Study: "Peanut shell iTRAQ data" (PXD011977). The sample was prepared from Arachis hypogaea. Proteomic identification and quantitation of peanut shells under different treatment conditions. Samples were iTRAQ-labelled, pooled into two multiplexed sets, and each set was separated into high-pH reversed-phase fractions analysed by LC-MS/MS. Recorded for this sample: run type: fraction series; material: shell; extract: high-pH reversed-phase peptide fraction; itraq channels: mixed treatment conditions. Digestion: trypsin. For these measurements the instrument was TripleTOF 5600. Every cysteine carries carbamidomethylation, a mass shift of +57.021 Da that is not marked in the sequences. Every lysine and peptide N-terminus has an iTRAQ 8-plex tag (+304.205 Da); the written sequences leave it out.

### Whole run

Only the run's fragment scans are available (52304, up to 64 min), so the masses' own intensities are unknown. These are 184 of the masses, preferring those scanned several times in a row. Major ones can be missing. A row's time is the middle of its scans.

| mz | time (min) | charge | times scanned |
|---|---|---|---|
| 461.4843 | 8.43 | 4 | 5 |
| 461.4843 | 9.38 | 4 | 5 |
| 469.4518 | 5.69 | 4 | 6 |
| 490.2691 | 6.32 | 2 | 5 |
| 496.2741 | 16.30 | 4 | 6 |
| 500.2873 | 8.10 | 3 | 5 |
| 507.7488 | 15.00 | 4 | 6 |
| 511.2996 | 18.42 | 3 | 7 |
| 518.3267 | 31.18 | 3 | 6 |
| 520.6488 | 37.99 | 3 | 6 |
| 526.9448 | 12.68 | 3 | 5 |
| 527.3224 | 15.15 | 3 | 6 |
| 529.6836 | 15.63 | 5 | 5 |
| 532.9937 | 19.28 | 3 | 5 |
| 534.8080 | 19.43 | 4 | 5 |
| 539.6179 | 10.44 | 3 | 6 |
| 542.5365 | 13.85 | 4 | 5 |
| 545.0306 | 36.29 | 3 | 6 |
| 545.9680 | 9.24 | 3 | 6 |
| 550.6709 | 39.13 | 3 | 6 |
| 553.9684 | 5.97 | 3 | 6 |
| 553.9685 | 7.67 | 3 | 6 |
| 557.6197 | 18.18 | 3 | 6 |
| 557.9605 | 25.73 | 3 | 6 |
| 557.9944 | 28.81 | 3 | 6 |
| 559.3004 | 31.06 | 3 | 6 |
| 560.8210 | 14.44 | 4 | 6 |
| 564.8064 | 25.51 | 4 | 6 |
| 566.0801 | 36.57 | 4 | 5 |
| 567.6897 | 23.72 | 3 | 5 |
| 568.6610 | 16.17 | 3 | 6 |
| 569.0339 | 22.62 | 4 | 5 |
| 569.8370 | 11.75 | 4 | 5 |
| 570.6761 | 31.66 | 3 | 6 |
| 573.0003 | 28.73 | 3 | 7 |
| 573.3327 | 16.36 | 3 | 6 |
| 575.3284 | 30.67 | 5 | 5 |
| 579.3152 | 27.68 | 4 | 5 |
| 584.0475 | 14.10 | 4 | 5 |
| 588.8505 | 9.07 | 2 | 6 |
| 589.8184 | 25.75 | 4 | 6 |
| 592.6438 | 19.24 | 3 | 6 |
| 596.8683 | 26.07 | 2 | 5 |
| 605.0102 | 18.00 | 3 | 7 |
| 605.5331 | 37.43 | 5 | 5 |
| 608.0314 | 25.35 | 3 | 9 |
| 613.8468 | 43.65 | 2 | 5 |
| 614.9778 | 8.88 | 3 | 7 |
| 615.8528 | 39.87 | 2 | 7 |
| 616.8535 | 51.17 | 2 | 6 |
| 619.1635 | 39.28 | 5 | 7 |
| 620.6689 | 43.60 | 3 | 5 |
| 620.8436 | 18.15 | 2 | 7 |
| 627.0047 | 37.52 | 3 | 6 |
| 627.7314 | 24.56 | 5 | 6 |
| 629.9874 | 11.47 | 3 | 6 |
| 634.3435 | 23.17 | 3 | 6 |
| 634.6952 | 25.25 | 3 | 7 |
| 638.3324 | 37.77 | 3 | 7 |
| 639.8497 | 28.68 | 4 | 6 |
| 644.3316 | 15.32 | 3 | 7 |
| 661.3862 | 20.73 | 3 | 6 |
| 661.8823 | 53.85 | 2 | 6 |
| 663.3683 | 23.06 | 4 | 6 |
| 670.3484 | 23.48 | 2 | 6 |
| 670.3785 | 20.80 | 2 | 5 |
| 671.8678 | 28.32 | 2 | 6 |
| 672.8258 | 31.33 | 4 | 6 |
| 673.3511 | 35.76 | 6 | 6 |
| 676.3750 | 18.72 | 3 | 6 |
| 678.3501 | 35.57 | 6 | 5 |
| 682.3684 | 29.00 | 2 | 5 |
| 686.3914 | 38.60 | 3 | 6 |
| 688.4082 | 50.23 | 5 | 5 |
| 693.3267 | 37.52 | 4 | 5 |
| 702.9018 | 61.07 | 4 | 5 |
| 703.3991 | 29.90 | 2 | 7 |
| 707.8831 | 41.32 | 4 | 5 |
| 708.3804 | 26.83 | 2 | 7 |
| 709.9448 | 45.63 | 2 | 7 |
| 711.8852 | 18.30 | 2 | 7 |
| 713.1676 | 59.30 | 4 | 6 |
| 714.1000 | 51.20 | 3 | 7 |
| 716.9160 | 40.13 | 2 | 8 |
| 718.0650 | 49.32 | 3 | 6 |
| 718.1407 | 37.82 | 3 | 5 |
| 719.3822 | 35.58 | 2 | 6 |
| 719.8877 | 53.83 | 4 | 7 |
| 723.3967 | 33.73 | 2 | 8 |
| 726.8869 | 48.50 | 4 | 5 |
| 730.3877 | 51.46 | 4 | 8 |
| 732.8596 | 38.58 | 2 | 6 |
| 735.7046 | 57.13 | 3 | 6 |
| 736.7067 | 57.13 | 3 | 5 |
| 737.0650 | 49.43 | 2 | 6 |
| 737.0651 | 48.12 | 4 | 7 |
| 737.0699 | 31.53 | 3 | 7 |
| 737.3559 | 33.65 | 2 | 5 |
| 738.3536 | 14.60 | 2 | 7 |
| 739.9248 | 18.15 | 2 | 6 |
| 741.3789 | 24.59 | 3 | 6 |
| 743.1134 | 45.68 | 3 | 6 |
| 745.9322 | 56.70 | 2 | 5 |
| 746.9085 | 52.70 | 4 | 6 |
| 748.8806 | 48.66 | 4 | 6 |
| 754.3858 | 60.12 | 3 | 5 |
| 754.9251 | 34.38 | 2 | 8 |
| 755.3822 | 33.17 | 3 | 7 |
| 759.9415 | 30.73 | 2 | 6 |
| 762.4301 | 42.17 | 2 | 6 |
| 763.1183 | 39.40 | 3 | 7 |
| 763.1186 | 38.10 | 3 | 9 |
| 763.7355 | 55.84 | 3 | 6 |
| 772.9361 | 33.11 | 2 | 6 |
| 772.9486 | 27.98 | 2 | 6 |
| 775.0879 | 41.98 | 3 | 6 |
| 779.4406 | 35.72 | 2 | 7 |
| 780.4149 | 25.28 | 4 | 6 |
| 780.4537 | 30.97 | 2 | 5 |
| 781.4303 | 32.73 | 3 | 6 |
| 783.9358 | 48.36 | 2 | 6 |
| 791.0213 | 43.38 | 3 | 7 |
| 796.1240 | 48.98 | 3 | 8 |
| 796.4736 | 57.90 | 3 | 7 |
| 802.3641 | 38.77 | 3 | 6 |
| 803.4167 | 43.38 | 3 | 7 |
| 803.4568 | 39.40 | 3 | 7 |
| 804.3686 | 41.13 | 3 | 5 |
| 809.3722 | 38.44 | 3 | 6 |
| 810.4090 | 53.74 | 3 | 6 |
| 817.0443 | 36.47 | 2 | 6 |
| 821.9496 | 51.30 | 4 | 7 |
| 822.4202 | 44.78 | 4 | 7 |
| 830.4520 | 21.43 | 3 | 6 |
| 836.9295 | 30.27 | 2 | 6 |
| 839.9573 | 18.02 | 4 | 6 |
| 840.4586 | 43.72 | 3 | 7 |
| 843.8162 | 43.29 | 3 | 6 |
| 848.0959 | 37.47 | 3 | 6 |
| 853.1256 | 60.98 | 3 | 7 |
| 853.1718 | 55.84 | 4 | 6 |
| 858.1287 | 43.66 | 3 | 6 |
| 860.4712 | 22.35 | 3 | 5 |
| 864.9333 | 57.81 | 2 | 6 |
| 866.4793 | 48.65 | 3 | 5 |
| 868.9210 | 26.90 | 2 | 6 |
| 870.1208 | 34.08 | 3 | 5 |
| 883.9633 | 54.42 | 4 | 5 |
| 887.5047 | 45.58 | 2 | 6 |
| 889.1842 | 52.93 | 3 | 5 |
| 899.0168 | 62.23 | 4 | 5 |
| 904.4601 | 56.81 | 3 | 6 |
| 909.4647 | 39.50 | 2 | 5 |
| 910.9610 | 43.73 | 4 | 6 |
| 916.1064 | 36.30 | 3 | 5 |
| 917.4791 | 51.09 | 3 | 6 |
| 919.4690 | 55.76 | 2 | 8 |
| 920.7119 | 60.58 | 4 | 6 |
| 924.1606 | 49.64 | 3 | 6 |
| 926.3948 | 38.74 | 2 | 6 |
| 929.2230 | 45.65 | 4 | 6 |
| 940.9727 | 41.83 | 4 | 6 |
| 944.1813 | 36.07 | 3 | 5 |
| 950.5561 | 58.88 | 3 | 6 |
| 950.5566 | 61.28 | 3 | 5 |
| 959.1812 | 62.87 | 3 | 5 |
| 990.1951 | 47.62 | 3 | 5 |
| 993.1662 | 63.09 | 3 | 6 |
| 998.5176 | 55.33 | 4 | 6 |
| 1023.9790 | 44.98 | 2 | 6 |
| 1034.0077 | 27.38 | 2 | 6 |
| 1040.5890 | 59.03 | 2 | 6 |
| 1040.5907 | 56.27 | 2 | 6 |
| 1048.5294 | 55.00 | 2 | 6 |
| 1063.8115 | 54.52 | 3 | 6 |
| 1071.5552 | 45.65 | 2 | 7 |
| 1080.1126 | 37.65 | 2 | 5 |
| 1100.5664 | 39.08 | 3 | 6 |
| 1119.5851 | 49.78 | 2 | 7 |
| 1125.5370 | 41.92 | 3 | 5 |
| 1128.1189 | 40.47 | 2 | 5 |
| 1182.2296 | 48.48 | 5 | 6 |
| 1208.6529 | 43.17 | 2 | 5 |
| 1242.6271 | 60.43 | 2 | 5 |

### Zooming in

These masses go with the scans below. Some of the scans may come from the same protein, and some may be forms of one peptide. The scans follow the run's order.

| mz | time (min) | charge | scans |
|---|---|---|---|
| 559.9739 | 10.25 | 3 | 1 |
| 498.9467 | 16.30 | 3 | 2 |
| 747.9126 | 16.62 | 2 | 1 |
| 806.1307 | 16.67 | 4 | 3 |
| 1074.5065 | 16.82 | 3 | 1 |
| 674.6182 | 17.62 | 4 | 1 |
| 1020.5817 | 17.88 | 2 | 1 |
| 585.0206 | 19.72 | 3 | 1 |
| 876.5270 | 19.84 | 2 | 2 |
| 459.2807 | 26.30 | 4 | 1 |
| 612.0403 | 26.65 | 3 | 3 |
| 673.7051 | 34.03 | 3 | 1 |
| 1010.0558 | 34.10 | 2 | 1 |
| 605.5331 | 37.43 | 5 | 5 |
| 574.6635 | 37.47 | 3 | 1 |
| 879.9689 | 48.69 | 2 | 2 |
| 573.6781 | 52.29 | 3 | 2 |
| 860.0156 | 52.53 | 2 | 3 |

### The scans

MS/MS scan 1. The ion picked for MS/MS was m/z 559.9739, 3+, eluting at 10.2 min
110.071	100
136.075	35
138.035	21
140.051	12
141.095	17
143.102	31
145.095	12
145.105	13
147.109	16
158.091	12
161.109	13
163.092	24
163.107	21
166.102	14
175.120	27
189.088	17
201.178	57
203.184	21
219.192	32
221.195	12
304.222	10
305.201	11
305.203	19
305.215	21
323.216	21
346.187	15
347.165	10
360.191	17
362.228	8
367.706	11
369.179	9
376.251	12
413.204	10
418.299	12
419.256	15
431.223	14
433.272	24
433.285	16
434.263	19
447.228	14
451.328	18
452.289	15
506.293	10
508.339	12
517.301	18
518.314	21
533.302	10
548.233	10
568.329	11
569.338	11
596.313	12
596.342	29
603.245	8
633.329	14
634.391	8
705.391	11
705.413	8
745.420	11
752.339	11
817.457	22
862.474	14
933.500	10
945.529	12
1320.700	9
Explained peaks: 110.071: immonium H; 136.075: immonium Y; 158.091: y1-NH3; 175.120: y1; 305.215: cleaved tag; 431.223: b4^2; 433.272: b1; 517.301: y5; 568.329: a2; 596.342: b2; 705.391: a3; 745.420: y7
Best match: QYHQALDASIAR picked at isotope +1 (prob. 98%)
Protein: galactinol--sucrose galactosyltransferase (Ahy_A01g001246, A0A445EMH6)

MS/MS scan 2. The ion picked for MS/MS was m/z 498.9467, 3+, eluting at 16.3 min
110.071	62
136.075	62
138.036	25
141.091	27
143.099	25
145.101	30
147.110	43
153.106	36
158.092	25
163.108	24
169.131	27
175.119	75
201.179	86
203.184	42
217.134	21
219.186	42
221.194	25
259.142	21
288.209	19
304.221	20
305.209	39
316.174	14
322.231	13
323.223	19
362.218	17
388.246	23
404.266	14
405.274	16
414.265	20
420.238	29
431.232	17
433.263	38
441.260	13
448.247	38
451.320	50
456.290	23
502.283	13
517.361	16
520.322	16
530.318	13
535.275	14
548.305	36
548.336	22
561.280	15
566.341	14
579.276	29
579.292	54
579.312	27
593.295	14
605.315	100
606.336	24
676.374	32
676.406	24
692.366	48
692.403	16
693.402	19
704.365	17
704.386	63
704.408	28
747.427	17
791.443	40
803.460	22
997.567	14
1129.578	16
Explained peaks: 158.092: y1-NH3; 175.119: y1; 259.142: y2-NH3; 405.274: a1; 431.232: y4-NH3; 448.247: y4; 548.305: b2; 561.280: y5-H2O; 579.292: y5; 605.315: b3; 692.366: y6; 704.386: b4; 791.443: y7; 803.460: b5
Best match: QDGVVLMATTR (prob. 99%)
Protein: AAA+ ATPase domain-containing protein (Ahy_A09g044176, A0A445BJM4)

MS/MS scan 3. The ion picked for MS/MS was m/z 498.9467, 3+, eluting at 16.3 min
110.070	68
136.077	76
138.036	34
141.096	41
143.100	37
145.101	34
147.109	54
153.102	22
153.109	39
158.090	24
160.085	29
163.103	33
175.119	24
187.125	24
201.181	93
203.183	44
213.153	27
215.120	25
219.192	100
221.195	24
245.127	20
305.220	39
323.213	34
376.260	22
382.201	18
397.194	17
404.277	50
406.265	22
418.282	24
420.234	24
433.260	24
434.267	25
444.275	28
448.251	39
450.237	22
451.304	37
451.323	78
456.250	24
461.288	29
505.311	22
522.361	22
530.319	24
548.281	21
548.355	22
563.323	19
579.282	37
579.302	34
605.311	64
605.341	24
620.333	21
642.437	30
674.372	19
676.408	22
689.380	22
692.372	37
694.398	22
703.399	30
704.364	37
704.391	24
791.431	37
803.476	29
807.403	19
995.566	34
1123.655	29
Same precursor as scan 2 and at about the same time. The peaks in common include that scan's b3, b4, y1, y4, y5, y6 and y7.
Explained peaks: 158.090: y1-NH3; 175.119: y1; 448.251: y4; 579.302: y5; 605.311: b3; 674.372: y6-H2O; 692.372: y6; 704.391: b4; 791.431: y7
Best match: QDGVVLMATTR (prob. 90%)
Protein: AAA+ ATPase domain-containing protein (Ahy_A09g044176, A0A445BJM4)

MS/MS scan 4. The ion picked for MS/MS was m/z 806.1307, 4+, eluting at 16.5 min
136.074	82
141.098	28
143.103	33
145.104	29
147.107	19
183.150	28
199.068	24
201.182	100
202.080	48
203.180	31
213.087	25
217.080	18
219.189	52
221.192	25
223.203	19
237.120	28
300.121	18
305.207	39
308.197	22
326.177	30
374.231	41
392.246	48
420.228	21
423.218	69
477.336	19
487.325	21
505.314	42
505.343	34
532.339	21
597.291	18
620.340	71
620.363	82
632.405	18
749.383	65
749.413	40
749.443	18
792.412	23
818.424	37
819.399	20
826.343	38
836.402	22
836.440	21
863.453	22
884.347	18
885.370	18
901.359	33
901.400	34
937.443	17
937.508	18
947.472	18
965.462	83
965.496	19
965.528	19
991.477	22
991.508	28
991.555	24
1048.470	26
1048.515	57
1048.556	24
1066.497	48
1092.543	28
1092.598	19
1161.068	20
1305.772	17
Explained peaks: 136.074: immonium Y; 326.177: PID internal; 392.246: b1; 477.336: a2; 487.325: b2-H2O; 505.343: b2; 597.291: PPIDSS internal; 620.363: b3; 749.413: b4; 792.412: KDED internal; 818.424: b5-H2O; 836.440: b5; 884.347: y9-NH3; 901.400: y9; 937.443: y16-H2O^2; 947.472: b6-H2O; 965.462: b6; 1048.515: b7-H2O; 1161.068: b16^2
Best match: SIDESETYTGAAKDEDPPIDSSNDG (prob. 90%)
Protein: Uncharacterized protein (Ahy_B02g060558, A0A445AIP1)

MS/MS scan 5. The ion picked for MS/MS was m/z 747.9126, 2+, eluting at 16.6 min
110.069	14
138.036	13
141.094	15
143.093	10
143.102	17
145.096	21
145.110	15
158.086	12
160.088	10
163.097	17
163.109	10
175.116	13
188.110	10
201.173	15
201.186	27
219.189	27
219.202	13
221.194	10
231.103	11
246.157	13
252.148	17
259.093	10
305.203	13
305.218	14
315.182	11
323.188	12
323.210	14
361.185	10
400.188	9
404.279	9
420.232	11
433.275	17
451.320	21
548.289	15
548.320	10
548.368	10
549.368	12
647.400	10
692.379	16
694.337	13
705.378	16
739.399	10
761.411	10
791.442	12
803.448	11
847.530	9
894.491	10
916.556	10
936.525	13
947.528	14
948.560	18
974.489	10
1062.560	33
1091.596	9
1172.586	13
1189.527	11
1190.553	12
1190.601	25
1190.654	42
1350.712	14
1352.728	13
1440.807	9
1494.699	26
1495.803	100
Same neutral mass as scan 2, in a different charge state and at about the same time. Recurring here: scan 2's b5, y1, y6 and y7.
Explained peaks: 175.116: y1; 433.275: b1; 548.289: b2; 692.379: y6; 739.399: parent-NH3^2; 791.442: y7; 803.448: b5; 916.556: b6; 947.528: y9; 1062.560: y10
Best match: QDGVVLMATTR (prob. 99%)
Protein: AAA+ ATPase domain-containing protein (Ahy_A09g044176, A0A445BJM4)

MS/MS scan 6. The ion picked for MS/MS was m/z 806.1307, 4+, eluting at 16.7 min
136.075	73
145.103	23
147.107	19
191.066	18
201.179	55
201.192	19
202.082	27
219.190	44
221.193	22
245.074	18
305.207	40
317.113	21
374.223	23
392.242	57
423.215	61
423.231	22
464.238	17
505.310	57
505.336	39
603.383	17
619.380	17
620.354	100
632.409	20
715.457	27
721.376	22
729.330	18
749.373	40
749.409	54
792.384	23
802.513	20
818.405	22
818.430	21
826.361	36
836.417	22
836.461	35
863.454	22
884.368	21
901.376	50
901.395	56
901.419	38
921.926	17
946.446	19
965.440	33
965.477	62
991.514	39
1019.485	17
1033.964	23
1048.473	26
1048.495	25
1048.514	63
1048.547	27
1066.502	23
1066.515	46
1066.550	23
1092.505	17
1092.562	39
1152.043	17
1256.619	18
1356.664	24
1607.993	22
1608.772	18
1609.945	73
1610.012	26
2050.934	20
Same precursor as scan 4 and at about the same time. Recurring here: scan 4's b1, b2, b3, b4, b6 and y9.
Explained peaks: 136.075: immonium Y; 191.066: y2; 392.242: b1; 505.336: b2; 620.354: b3; 749.409: b4; 818.430: b5-H2O; 836.417: b5; 884.368: y9-NH3; 901.395: y9; 946.446: y16^2; 965.477: b6; 1048.514: b7-H2O; 1066.515: b7; 1152.043: b16-H2O^2
Best match: SIDESETYTGAAKDEDPPIDSSNDG (prob. 90%)
Protein: Uncharacterized protein (Ahy_B02g060558, A0A445AIP1)

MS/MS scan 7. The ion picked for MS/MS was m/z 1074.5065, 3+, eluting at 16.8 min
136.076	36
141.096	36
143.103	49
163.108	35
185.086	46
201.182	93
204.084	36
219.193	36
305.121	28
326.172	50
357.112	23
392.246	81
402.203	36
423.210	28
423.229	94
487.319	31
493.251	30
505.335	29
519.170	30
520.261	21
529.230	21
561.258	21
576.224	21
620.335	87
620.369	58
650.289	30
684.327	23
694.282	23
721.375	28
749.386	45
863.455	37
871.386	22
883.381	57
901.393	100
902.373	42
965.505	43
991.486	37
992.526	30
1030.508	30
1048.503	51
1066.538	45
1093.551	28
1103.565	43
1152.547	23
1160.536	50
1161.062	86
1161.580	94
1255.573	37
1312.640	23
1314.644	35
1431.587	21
The same neutral mass as scan 4, at another charge and at about the same time. The peaks in common include scan 4's b1, b2, b16^2 and y9.
Explained peaks: 136.076: immonium Y; 326.172: PID internal; 392.246: b1; 487.319: b2-H2O; 505.335: b2; 749.386: b4; 883.381: y9-H2O; 901.393: y9; 1030.508: b14-NH3^2; 1048.503: b7-H2O; 1066.538: b7; 1103.565: b15^2; 1152.547: b16-NH3^2; 1161.062: b16^2; 1312.640: b9-H2O; 1314.644: b19^2
Best match: SIDESETYTGAAKDEDPPIDSSNDG (prob. 90%)
Protein: Uncharacterized protein (Ahy_B02g060558, A0A445AIP1)

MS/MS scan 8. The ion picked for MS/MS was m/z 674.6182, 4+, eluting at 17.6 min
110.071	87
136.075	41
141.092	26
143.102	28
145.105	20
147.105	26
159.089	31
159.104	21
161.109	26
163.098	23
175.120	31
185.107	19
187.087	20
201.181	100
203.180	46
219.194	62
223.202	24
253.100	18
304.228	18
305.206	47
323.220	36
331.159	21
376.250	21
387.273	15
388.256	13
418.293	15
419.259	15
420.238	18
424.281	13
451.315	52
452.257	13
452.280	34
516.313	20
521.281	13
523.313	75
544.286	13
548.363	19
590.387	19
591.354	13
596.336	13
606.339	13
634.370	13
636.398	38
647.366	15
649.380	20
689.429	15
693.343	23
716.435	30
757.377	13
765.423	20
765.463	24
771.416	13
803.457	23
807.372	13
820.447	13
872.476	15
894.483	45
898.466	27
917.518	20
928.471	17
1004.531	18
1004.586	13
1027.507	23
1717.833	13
Explained peaks: 110.071: immonium H; 175.120: y1; 387.273: y3; 424.281: a1; 452.280: b1; 516.313: y4; 523.313: b2; 636.398: b3; 716.435: y6; 803.457: y7; 894.483: b5; 917.518: y8; 1004.531: y9
Best match: FALEEHNKNSNSSLELVR (prob. 99%)
Protein: Cysteine proteinase inhibitor (Ahy_B04g073231, A0A444ZPW8)

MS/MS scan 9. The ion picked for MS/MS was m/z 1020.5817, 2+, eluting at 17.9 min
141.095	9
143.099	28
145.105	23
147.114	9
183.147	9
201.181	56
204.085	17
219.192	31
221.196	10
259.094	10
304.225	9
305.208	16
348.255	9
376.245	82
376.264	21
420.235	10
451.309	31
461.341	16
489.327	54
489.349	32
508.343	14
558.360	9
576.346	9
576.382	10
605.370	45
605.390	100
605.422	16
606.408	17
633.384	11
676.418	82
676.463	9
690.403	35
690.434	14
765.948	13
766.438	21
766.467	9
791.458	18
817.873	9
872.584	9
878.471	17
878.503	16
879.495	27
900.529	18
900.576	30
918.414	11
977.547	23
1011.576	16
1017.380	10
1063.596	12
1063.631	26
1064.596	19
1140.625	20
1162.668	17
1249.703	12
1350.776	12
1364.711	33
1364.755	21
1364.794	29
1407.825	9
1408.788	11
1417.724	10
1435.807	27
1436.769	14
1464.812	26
Explained peaks: 348.255: a1; 376.245: b1; 451.309: y1; 461.341: a2; 489.327: b2; 508.343: y2; 558.360: b3-H2O; 605.390: y3; 633.384: b4; 676.418: y4; 690.403: b5; 791.458: y5; 878.503: y6; 900.529: b7; 977.547: y7; 1011.576: parent-H2O^2; 1063.596: b8; 1140.625: y8; 1162.668: b9; 1249.703: b10; 1350.776: y10; 1364.755: b11; 1464.812: y12
Best match: AISGGPIYVSDAPGK (prob. 99%)
Protein: galactinol--sucrose galactosyltransferase (Ahy_A01g001246, A0A445EMH6)

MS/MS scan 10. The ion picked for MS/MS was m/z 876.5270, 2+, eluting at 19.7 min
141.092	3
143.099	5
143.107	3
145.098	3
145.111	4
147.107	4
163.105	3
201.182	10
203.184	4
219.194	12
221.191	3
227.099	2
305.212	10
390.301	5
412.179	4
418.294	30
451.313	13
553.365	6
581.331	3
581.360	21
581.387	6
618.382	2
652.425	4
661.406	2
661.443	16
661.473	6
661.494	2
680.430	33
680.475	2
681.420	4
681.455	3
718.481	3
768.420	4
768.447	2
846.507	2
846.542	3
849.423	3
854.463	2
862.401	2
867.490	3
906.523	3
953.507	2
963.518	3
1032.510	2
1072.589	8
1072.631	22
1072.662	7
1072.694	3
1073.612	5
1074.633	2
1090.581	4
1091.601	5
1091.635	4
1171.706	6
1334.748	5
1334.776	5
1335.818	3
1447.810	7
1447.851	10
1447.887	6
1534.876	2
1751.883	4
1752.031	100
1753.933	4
Explained peaks: 305.212: cleaved tag; 390.301: a1; 418.294: b1; 451.313: y1; 553.365: a2; 581.360: b2; 652.425: a3; 661.443: y3; 680.430: b3; 846.542: y5; 906.523: b5; 1072.631: y7; 1073.612: b7-H2O; 1091.601: b7; 1171.706: y8; 1334.776: y9
Best match: IYVPEGQPLK (prob. 99%)
Protein: pyruvate decarboxylase (Ahy_A04g019093, A0A445DF95)

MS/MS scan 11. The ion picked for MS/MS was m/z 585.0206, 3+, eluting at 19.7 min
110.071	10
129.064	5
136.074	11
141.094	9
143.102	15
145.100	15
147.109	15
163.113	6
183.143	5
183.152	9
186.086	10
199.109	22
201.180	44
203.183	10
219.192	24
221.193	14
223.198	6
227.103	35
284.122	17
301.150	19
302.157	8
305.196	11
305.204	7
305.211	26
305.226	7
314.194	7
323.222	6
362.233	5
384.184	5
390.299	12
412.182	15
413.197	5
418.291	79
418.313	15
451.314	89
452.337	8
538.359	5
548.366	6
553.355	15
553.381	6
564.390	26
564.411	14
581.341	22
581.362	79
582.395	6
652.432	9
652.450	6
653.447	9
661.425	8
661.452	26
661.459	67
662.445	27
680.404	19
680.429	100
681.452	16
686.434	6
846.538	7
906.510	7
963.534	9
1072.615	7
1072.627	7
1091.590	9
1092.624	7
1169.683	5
Explained peaks: 136.074: immonium Y; 186.086: GQ internal; 199.109: PE-CO internal; 227.103: PE internal; 284.122: PEG internal; 305.211: cleaved tag; 390.299: a1; 412.182: PEGQ internal; 418.291: b1; 451.314: y1; 553.355: a2; 564.411: y2; 581.362: b2; 652.432: a3; 661.452: y3; 680.429: b3; 846.538: y5; 906.510: b5; 963.534: b6; 1072.627: y7; 1091.590: b7
Best match: IYVPEGQPLK picked at isotope +1 (prob. 99%)
Protein: pyruvate decarboxylase (Ahy_A04g019093, A0A445DF95)

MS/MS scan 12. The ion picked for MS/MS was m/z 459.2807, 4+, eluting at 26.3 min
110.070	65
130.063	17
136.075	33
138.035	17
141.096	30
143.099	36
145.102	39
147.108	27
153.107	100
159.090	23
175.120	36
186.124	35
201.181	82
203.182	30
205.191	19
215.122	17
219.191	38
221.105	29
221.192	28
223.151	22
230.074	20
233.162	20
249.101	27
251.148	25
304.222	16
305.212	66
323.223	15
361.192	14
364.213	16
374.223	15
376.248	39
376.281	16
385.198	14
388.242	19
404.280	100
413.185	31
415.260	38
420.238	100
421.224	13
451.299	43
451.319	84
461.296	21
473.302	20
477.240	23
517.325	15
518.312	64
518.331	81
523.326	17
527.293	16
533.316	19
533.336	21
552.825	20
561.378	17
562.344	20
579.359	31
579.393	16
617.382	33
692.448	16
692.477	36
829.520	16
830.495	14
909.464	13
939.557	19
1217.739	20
Explained peaks: 110.070: immonium H; 305.212: cleaved tag; 376.281: a1; 404.280: b1; 415.260: y4^2; 451.319: y1; 518.331: b2; 552.825: y6^2; 562.344: y2-NH3; 617.382: b3; 692.448: y3; 829.520: y4; 1217.739: y7
Best match: VNVLFQHIQK (prob. 99%)
Protein: pyruvate decarboxylase (Ahy_A04g019093, A0A445DF95)

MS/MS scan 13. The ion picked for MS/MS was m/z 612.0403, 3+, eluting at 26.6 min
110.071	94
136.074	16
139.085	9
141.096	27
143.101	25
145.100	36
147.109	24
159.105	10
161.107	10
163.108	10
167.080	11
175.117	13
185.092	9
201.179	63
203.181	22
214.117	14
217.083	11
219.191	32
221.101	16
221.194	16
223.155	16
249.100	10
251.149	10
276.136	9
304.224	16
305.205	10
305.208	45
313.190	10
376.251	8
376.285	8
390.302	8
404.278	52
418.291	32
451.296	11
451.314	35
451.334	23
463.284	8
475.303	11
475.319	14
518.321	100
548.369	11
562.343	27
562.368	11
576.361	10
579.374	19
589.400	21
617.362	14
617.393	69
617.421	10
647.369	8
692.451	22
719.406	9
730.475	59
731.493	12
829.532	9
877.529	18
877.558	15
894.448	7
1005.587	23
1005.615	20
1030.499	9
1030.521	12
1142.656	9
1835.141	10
Same neutral mass as scan 12, in a different charge state and at about the same time. The peaks in common include that scan's b1, b2, b3, y1, y3 and y4.
Explained peaks: 110.071: immonium H; 214.117: NV internal; 223.155: HI-CO internal; 251.149: HI internal; 376.285: a1; 404.278: b1; 451.314: y1; 518.321: b2; 562.343: y2-NH3; 579.374: y2; 589.400: a3; 617.393: b3; 692.451: y3; 730.475: b4; 829.532: y4; 877.558: b5; 1005.615: b6; 1142.656: b7
Best match: VNVLFQHIQK (prob. 99%)
Protein: pyruvate decarboxylase (Ahy_A04g019093, A0A445DF95)

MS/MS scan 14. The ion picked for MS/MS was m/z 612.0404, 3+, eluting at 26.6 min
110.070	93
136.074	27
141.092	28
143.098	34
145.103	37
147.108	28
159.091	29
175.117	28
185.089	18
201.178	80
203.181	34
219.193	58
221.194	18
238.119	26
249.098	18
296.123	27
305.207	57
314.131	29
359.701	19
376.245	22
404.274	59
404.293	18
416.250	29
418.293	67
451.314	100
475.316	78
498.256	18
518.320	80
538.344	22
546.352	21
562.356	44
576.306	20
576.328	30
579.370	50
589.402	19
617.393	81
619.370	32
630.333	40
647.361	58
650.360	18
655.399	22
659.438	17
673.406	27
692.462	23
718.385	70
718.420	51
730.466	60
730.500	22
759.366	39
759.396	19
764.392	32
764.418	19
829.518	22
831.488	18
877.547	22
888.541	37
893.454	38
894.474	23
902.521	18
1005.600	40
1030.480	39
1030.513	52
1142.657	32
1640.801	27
Same precursor as scan 13 and at about the same time. Recurring here: scan 13's b4, b5, b6, b7, y1, y2, y3 and y4.
Explained peaks: 110.070: immonium H; 404.274: b1; 451.314: y1; 518.320: b2; 562.356: y2-NH3; 579.370: y2; 589.402: a3; 617.393: b3; 619.370: b8-H2O^2; 692.462: y3; 730.466: b4; 829.518: y4; 877.547: b5; 1005.600: b6; 1142.657: b7
Best match: VNVLFQHIQK (prob. 99%)
Protein: pyruvate decarboxylase (Ahy_A04g019093, A0A445DF95)

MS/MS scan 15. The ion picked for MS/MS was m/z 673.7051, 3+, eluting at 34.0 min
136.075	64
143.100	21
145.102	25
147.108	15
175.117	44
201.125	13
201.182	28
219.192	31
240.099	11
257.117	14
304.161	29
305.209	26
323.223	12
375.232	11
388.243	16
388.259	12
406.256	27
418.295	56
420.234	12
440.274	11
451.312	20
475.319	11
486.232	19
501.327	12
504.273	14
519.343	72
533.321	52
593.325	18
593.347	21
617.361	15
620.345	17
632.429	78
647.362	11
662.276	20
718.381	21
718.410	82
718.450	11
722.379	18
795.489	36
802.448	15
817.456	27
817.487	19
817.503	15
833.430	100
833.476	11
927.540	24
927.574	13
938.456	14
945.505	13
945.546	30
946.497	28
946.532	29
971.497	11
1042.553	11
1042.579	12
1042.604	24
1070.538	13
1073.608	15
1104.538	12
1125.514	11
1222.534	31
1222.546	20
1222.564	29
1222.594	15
Explained peaks: 175.117: y1; 375.232: y3; 418.295: b1; 504.273: y4; 533.321: b2; 617.361: y5; 718.410: b4; 817.487: y7; 833.430: b5; 927.540: y8-H2O; 945.546: y8; 946.532: b6; 1073.608: y9
Best match: IDGQDIQQVTLESLR (prob. 99%)
Protein: ABC transporter B family member (Ahy_A07g032811, A0A445C7V5)

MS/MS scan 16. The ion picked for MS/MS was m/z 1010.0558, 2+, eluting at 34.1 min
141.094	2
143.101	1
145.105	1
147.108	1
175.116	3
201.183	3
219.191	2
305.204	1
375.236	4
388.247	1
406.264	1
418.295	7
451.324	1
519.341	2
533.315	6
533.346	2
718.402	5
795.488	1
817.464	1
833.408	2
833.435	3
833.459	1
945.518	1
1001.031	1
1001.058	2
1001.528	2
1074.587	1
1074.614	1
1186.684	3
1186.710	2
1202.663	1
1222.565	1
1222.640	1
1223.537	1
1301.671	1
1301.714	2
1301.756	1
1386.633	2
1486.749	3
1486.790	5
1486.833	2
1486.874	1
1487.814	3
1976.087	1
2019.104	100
Same neutral mass as scan 15, at another charge and at about the same time. Shared peaks include scan 15's b1, b2, b4, b5, y1 and y3.
Explained peaks: 175.116: y1; 375.236: y3; 418.295: b1; 533.315: b2; 718.402: b4; 817.464: y7; 833.435: b5; 945.518: y8; 1001.058: parent-H2O^2; 1001.528: parent-NH3^2; 1074.587: b7; 1186.684: y10; 1301.714: b9; 1486.790: y13; 2019.104: parent
Best match: IDGQDIQQVTLESLR (prob. 99%)
Protein: ABC transporter B family member (Ahy_A07g032811, A0A445C7V5)

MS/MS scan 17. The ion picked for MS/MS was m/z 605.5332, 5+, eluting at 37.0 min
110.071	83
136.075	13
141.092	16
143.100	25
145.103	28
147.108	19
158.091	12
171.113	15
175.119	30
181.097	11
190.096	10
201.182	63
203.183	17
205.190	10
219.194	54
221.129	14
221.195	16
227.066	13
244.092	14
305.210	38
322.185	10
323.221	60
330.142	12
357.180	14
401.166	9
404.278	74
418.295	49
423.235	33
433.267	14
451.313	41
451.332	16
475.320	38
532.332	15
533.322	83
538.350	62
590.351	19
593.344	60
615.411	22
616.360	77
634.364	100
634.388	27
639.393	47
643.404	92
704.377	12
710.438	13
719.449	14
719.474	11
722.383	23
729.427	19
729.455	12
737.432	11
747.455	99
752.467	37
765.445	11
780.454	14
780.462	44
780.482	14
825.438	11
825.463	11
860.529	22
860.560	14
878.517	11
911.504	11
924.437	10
Explained peaks: 158.091: y1-NH3; 175.119: y1; 305.210: cleaved tag; 418.295: b1; 475.320: b2; 590.351: b3; 729.427: y6
Best match: IGDM(ox)LGVLAEAEDPKMDGILRR (prob. 20%); or IGDMLGVLAEAEDPKM(ox)DGILRR (prob. 15%)
Localization is not certain.
Protein: CCHC-type domain-containing protein (Ahy_B07g088841, A0A444YFJ4), if the peptide is right
Probably co-isolated: VETLLQDATSK (3+, m/z 605.02): 533.322: b2; 538.350: y2; 639.393: y3; 710.438: y4; 747.455: b4; 825.463: y5

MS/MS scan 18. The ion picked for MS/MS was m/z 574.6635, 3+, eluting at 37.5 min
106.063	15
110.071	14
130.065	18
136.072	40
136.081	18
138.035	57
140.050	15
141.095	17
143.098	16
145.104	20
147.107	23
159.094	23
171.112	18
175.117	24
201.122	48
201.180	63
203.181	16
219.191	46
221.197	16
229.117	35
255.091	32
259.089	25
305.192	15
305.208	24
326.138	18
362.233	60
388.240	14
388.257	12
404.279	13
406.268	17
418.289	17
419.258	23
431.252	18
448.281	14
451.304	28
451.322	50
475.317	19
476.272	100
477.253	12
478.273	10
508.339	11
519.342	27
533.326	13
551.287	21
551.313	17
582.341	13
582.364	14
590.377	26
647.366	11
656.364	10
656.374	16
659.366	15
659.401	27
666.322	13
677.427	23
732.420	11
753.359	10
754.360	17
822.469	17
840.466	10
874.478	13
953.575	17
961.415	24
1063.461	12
Explained peaks: 159.094: immonium W; 406.268: b1; 451.322: y1; 519.342: b2; 582.364: y2; 590.377: b3; 659.401: b4-H2O; 677.427: b4; 822.469: b5-H2O; 840.466: b5; 953.575: b6
Best match: TLASYLWMK picked at isotope +1 (prob. 99%)
Protein: ABC transporter B family member (Ahy_A07g032811, A0A445C7V5)

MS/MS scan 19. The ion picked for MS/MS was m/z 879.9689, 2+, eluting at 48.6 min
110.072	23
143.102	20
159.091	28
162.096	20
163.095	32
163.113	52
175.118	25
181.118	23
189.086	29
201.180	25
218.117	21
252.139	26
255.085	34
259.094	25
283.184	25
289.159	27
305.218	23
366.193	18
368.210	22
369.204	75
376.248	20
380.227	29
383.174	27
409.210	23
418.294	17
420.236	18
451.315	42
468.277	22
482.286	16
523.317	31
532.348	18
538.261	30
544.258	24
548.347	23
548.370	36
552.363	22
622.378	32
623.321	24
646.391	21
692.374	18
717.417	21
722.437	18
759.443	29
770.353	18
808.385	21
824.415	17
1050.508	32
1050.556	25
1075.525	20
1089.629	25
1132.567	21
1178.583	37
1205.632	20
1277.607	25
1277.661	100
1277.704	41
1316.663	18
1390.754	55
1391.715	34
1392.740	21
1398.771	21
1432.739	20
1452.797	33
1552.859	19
Explained peaks: none
Best match: no peptide assigned

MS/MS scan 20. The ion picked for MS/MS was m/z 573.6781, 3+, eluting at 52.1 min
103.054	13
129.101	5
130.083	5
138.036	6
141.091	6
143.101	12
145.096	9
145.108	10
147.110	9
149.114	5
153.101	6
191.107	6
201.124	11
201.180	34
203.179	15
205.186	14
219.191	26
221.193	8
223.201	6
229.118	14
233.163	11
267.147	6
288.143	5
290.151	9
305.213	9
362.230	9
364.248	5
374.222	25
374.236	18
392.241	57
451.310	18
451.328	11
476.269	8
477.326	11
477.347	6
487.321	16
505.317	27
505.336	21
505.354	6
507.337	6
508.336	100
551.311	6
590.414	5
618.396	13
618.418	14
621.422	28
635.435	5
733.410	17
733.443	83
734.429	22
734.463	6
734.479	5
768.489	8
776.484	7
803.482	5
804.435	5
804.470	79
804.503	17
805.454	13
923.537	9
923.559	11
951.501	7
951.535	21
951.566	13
Explained peaks: 201.124: LD-CO internal; 229.118: LD internal; 305.213: cleaved tag; 364.248: a1; 392.241: b1; 451.310: y1; 477.326: a2; 487.321: b2-H2O; 505.336: b2; 508.336: y2; 551.311: y7^2; 590.414: a3; 618.418: b3; 621.422: y3; 733.443: b4; 768.489: y4; 804.470: b5; 923.537: a6; 951.535: b6
Best match: SILDAFFLGK (prob. 99%)
Protein: Uncharacterized protein (Ahy_B02g060558, A0A445AIP1)

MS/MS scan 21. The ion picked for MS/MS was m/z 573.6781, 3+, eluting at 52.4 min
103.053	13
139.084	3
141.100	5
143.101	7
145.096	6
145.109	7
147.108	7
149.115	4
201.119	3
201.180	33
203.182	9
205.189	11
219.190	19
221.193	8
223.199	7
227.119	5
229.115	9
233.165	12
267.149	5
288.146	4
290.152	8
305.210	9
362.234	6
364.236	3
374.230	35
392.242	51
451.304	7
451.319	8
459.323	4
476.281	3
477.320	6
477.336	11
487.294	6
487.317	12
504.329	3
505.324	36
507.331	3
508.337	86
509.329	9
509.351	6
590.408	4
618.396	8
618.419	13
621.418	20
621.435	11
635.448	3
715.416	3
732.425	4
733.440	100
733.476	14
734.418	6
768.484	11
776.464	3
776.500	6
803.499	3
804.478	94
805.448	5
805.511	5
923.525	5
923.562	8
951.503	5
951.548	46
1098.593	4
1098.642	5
Same precursor as scan 20 and at about the same time. Recurring here: scan 20's b3, b4, b5, b6, y1, y2, y3 and y4.
Explained peaks: 229.115: LD internal; 305.210: cleaved tag; 392.242: b1; 451.319: y1; 477.336: a2; 487.317: b2-H2O; 505.324: b2; 508.337: y2; 590.408: a3; 618.419: b3; 621.418: y3; 715.416: b4-H2O; 733.440: b4; 768.484: y4; 804.478: b5; 951.548: b6; 1098.593: b7
Best match: SILDAFFLGK (prob. 99%)
Protein: Uncharacterized protein (Ahy_B02g060558, A0A445AIP1)

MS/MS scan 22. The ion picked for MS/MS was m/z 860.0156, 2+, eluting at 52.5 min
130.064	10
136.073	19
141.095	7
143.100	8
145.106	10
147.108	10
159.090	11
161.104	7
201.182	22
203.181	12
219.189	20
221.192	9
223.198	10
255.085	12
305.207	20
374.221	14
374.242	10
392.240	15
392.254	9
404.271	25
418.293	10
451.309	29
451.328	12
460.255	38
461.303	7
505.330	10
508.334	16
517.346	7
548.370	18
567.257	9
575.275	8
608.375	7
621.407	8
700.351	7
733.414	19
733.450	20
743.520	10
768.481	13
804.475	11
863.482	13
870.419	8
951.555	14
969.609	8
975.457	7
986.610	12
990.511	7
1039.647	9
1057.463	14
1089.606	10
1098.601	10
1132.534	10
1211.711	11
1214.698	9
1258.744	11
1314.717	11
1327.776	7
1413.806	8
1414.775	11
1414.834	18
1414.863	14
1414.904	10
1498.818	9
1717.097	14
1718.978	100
The same neutral mass as scan 20, at another charge and at about the same time. Shared peaks include that scan's b2, b4, b5, b6, y1, y2, y3 and y4.
Explained peaks: 305.207: cleaved tag; 392.240: b1; 451.309: y1; 505.330: b2; 508.334: y2; 621.407: y3; 733.450: b4; 768.481: y4; 804.475: b5; 951.555: b6; 986.610: y6; 1098.601: b7; 1211.711: b8; 1214.698: y8; 1327.776: y9
Best match: SILDAFFLGK (prob. 99%)
Protein: Uncharacterized protein (Ahy_B02g060558, A0A445AIP1)

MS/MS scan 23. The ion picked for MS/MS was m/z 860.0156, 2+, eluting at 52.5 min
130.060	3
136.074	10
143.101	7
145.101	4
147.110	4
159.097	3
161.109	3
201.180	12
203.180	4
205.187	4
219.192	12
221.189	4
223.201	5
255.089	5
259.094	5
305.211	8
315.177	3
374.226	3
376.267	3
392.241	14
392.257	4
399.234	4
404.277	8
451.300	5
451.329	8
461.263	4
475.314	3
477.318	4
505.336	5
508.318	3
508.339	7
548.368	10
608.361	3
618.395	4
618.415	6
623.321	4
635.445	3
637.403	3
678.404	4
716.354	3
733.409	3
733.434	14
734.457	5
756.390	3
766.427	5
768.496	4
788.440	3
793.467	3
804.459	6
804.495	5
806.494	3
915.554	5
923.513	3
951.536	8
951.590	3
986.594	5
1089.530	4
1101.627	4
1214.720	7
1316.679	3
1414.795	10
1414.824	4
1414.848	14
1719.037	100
Same precursor as scan 22 and at about the same time. Recurring here: that scan's b1, b2, b4, b6, y2, y4, y6 and y8.
Explained peaks: 305.211: cleaved tag; 392.241: b1; 505.336: b2; 508.339: y2; 618.415: b3; 733.434: b4; 768.496: y4; 915.554: y5; 951.536: b6; 986.594: y6; 1101.627: y7; 1214.720: y8; 1719.037: parent
Best match: SILDAFFLGK (prob. 99%)
Protein: Uncharacterized protein (Ahy_B02g060558, A0A445AIP1)

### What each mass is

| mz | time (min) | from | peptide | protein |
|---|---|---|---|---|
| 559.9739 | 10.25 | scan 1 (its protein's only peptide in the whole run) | QYHQALDASIAR picked at isotope +1 | galactinol--sucrose galactosyltransferase (A0A445EMH6) (rests on one peptide) |
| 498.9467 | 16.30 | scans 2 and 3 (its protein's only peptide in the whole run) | QDGVVLMATTR | AAA+ ATPase domain-containing protein (A0A445BJM4) (rests on one peptide) |
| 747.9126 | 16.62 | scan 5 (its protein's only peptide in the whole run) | QDGVVLMATTR | AAA+ ATPase domain-containing protein (A0A445BJM4) (rests on one peptide) |
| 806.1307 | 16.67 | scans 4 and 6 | SIDESETYTGAAKDEDPPIDSSNDG | Uncharacterized protein (A0A445AIP1) |
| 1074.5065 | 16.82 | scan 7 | SIDESETYTGAAKDEDPPIDSSNDG | Uncharacterized protein (A0A445AIP1) |
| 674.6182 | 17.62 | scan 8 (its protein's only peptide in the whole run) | FALEEHNKNSNSSLELVR | Cysteine proteinase inhibitor (A0A444ZPW8) (rests on one peptide) |
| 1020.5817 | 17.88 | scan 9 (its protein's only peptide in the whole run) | AISGGPIYVSDAPGK | galactinol--sucrose galactosyltransferase (A0A445EMH6) (rests on one peptide) |
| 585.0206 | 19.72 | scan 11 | IYVPEGQPLK picked at isotope +1 | pyruvate decarboxylase (A0A445DF95) |
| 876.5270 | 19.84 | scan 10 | IYVPEGQPLK | pyruvate decarboxylase (A0A445DF95) |
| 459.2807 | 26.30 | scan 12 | VNVLFQHIQK | pyruvate decarboxylase (A0A445DF95) |
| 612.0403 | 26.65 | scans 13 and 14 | VNVLFQHIQK | pyruvate decarboxylase (A0A445DF95) |
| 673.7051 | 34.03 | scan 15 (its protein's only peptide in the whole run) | IDGQDIQQVTLESLR | ABC transporter B family member (A0A445C7V5) (rests on one peptide) |
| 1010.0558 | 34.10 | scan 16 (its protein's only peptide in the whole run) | IDGQDIQQVTLESLR | ABC transporter B family member (A0A445C7V5) (rests on one peptide) |
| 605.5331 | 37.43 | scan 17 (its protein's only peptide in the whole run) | IGDM(ox)LGVLAEAEDPKMDGILRR (only a guess) | CCHC-type domain-containing protein (A0A444YFJ4), if the peptide is right (rests on one peptide) |
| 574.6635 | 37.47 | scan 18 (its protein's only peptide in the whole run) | TLASYLWMK picked at isotope +1 | ABC transporter B family member (A0A445C7V5) (rests on one peptide) |
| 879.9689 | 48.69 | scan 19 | unknown | - |
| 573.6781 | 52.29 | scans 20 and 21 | SILDAFFLGK | Uncharacterized protein (A0A445AIP1) |
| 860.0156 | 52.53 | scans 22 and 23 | SILDAFFLGK | Uncharacterized protein (A0A445AIP1) |

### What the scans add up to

- Scans 1 and 9: 2 peptides of galactinol--sucrose galactosyltransferase (Ahy_A01g001246, A0A445EMH6). These scans cover residues 506-517 and 598-612 of its 859 residues.
- Scans 4, 6, 7, 20, 21, 22 and 23: 2 peptides of Uncharacterized protein (Ahy_B02g060558, A0A445AIP1). These scans cover residues 73-82 and 170-194 of its 194 residues.
- Scans 10, 11, 12, 13 and 14: 2 peptides of pyruvate decarboxylase (Ahy_A04g019093, A0A445DF95). These scans cover residues 387-396 and 405-414 of its 601 residues.
- Scans 15, 16 and 18: 2 peptides of ABC transporter B family member (Ahy_A07g032811, A0A445C7V5). These scans cover residues 161-169 and 573-587 of its 766 residues.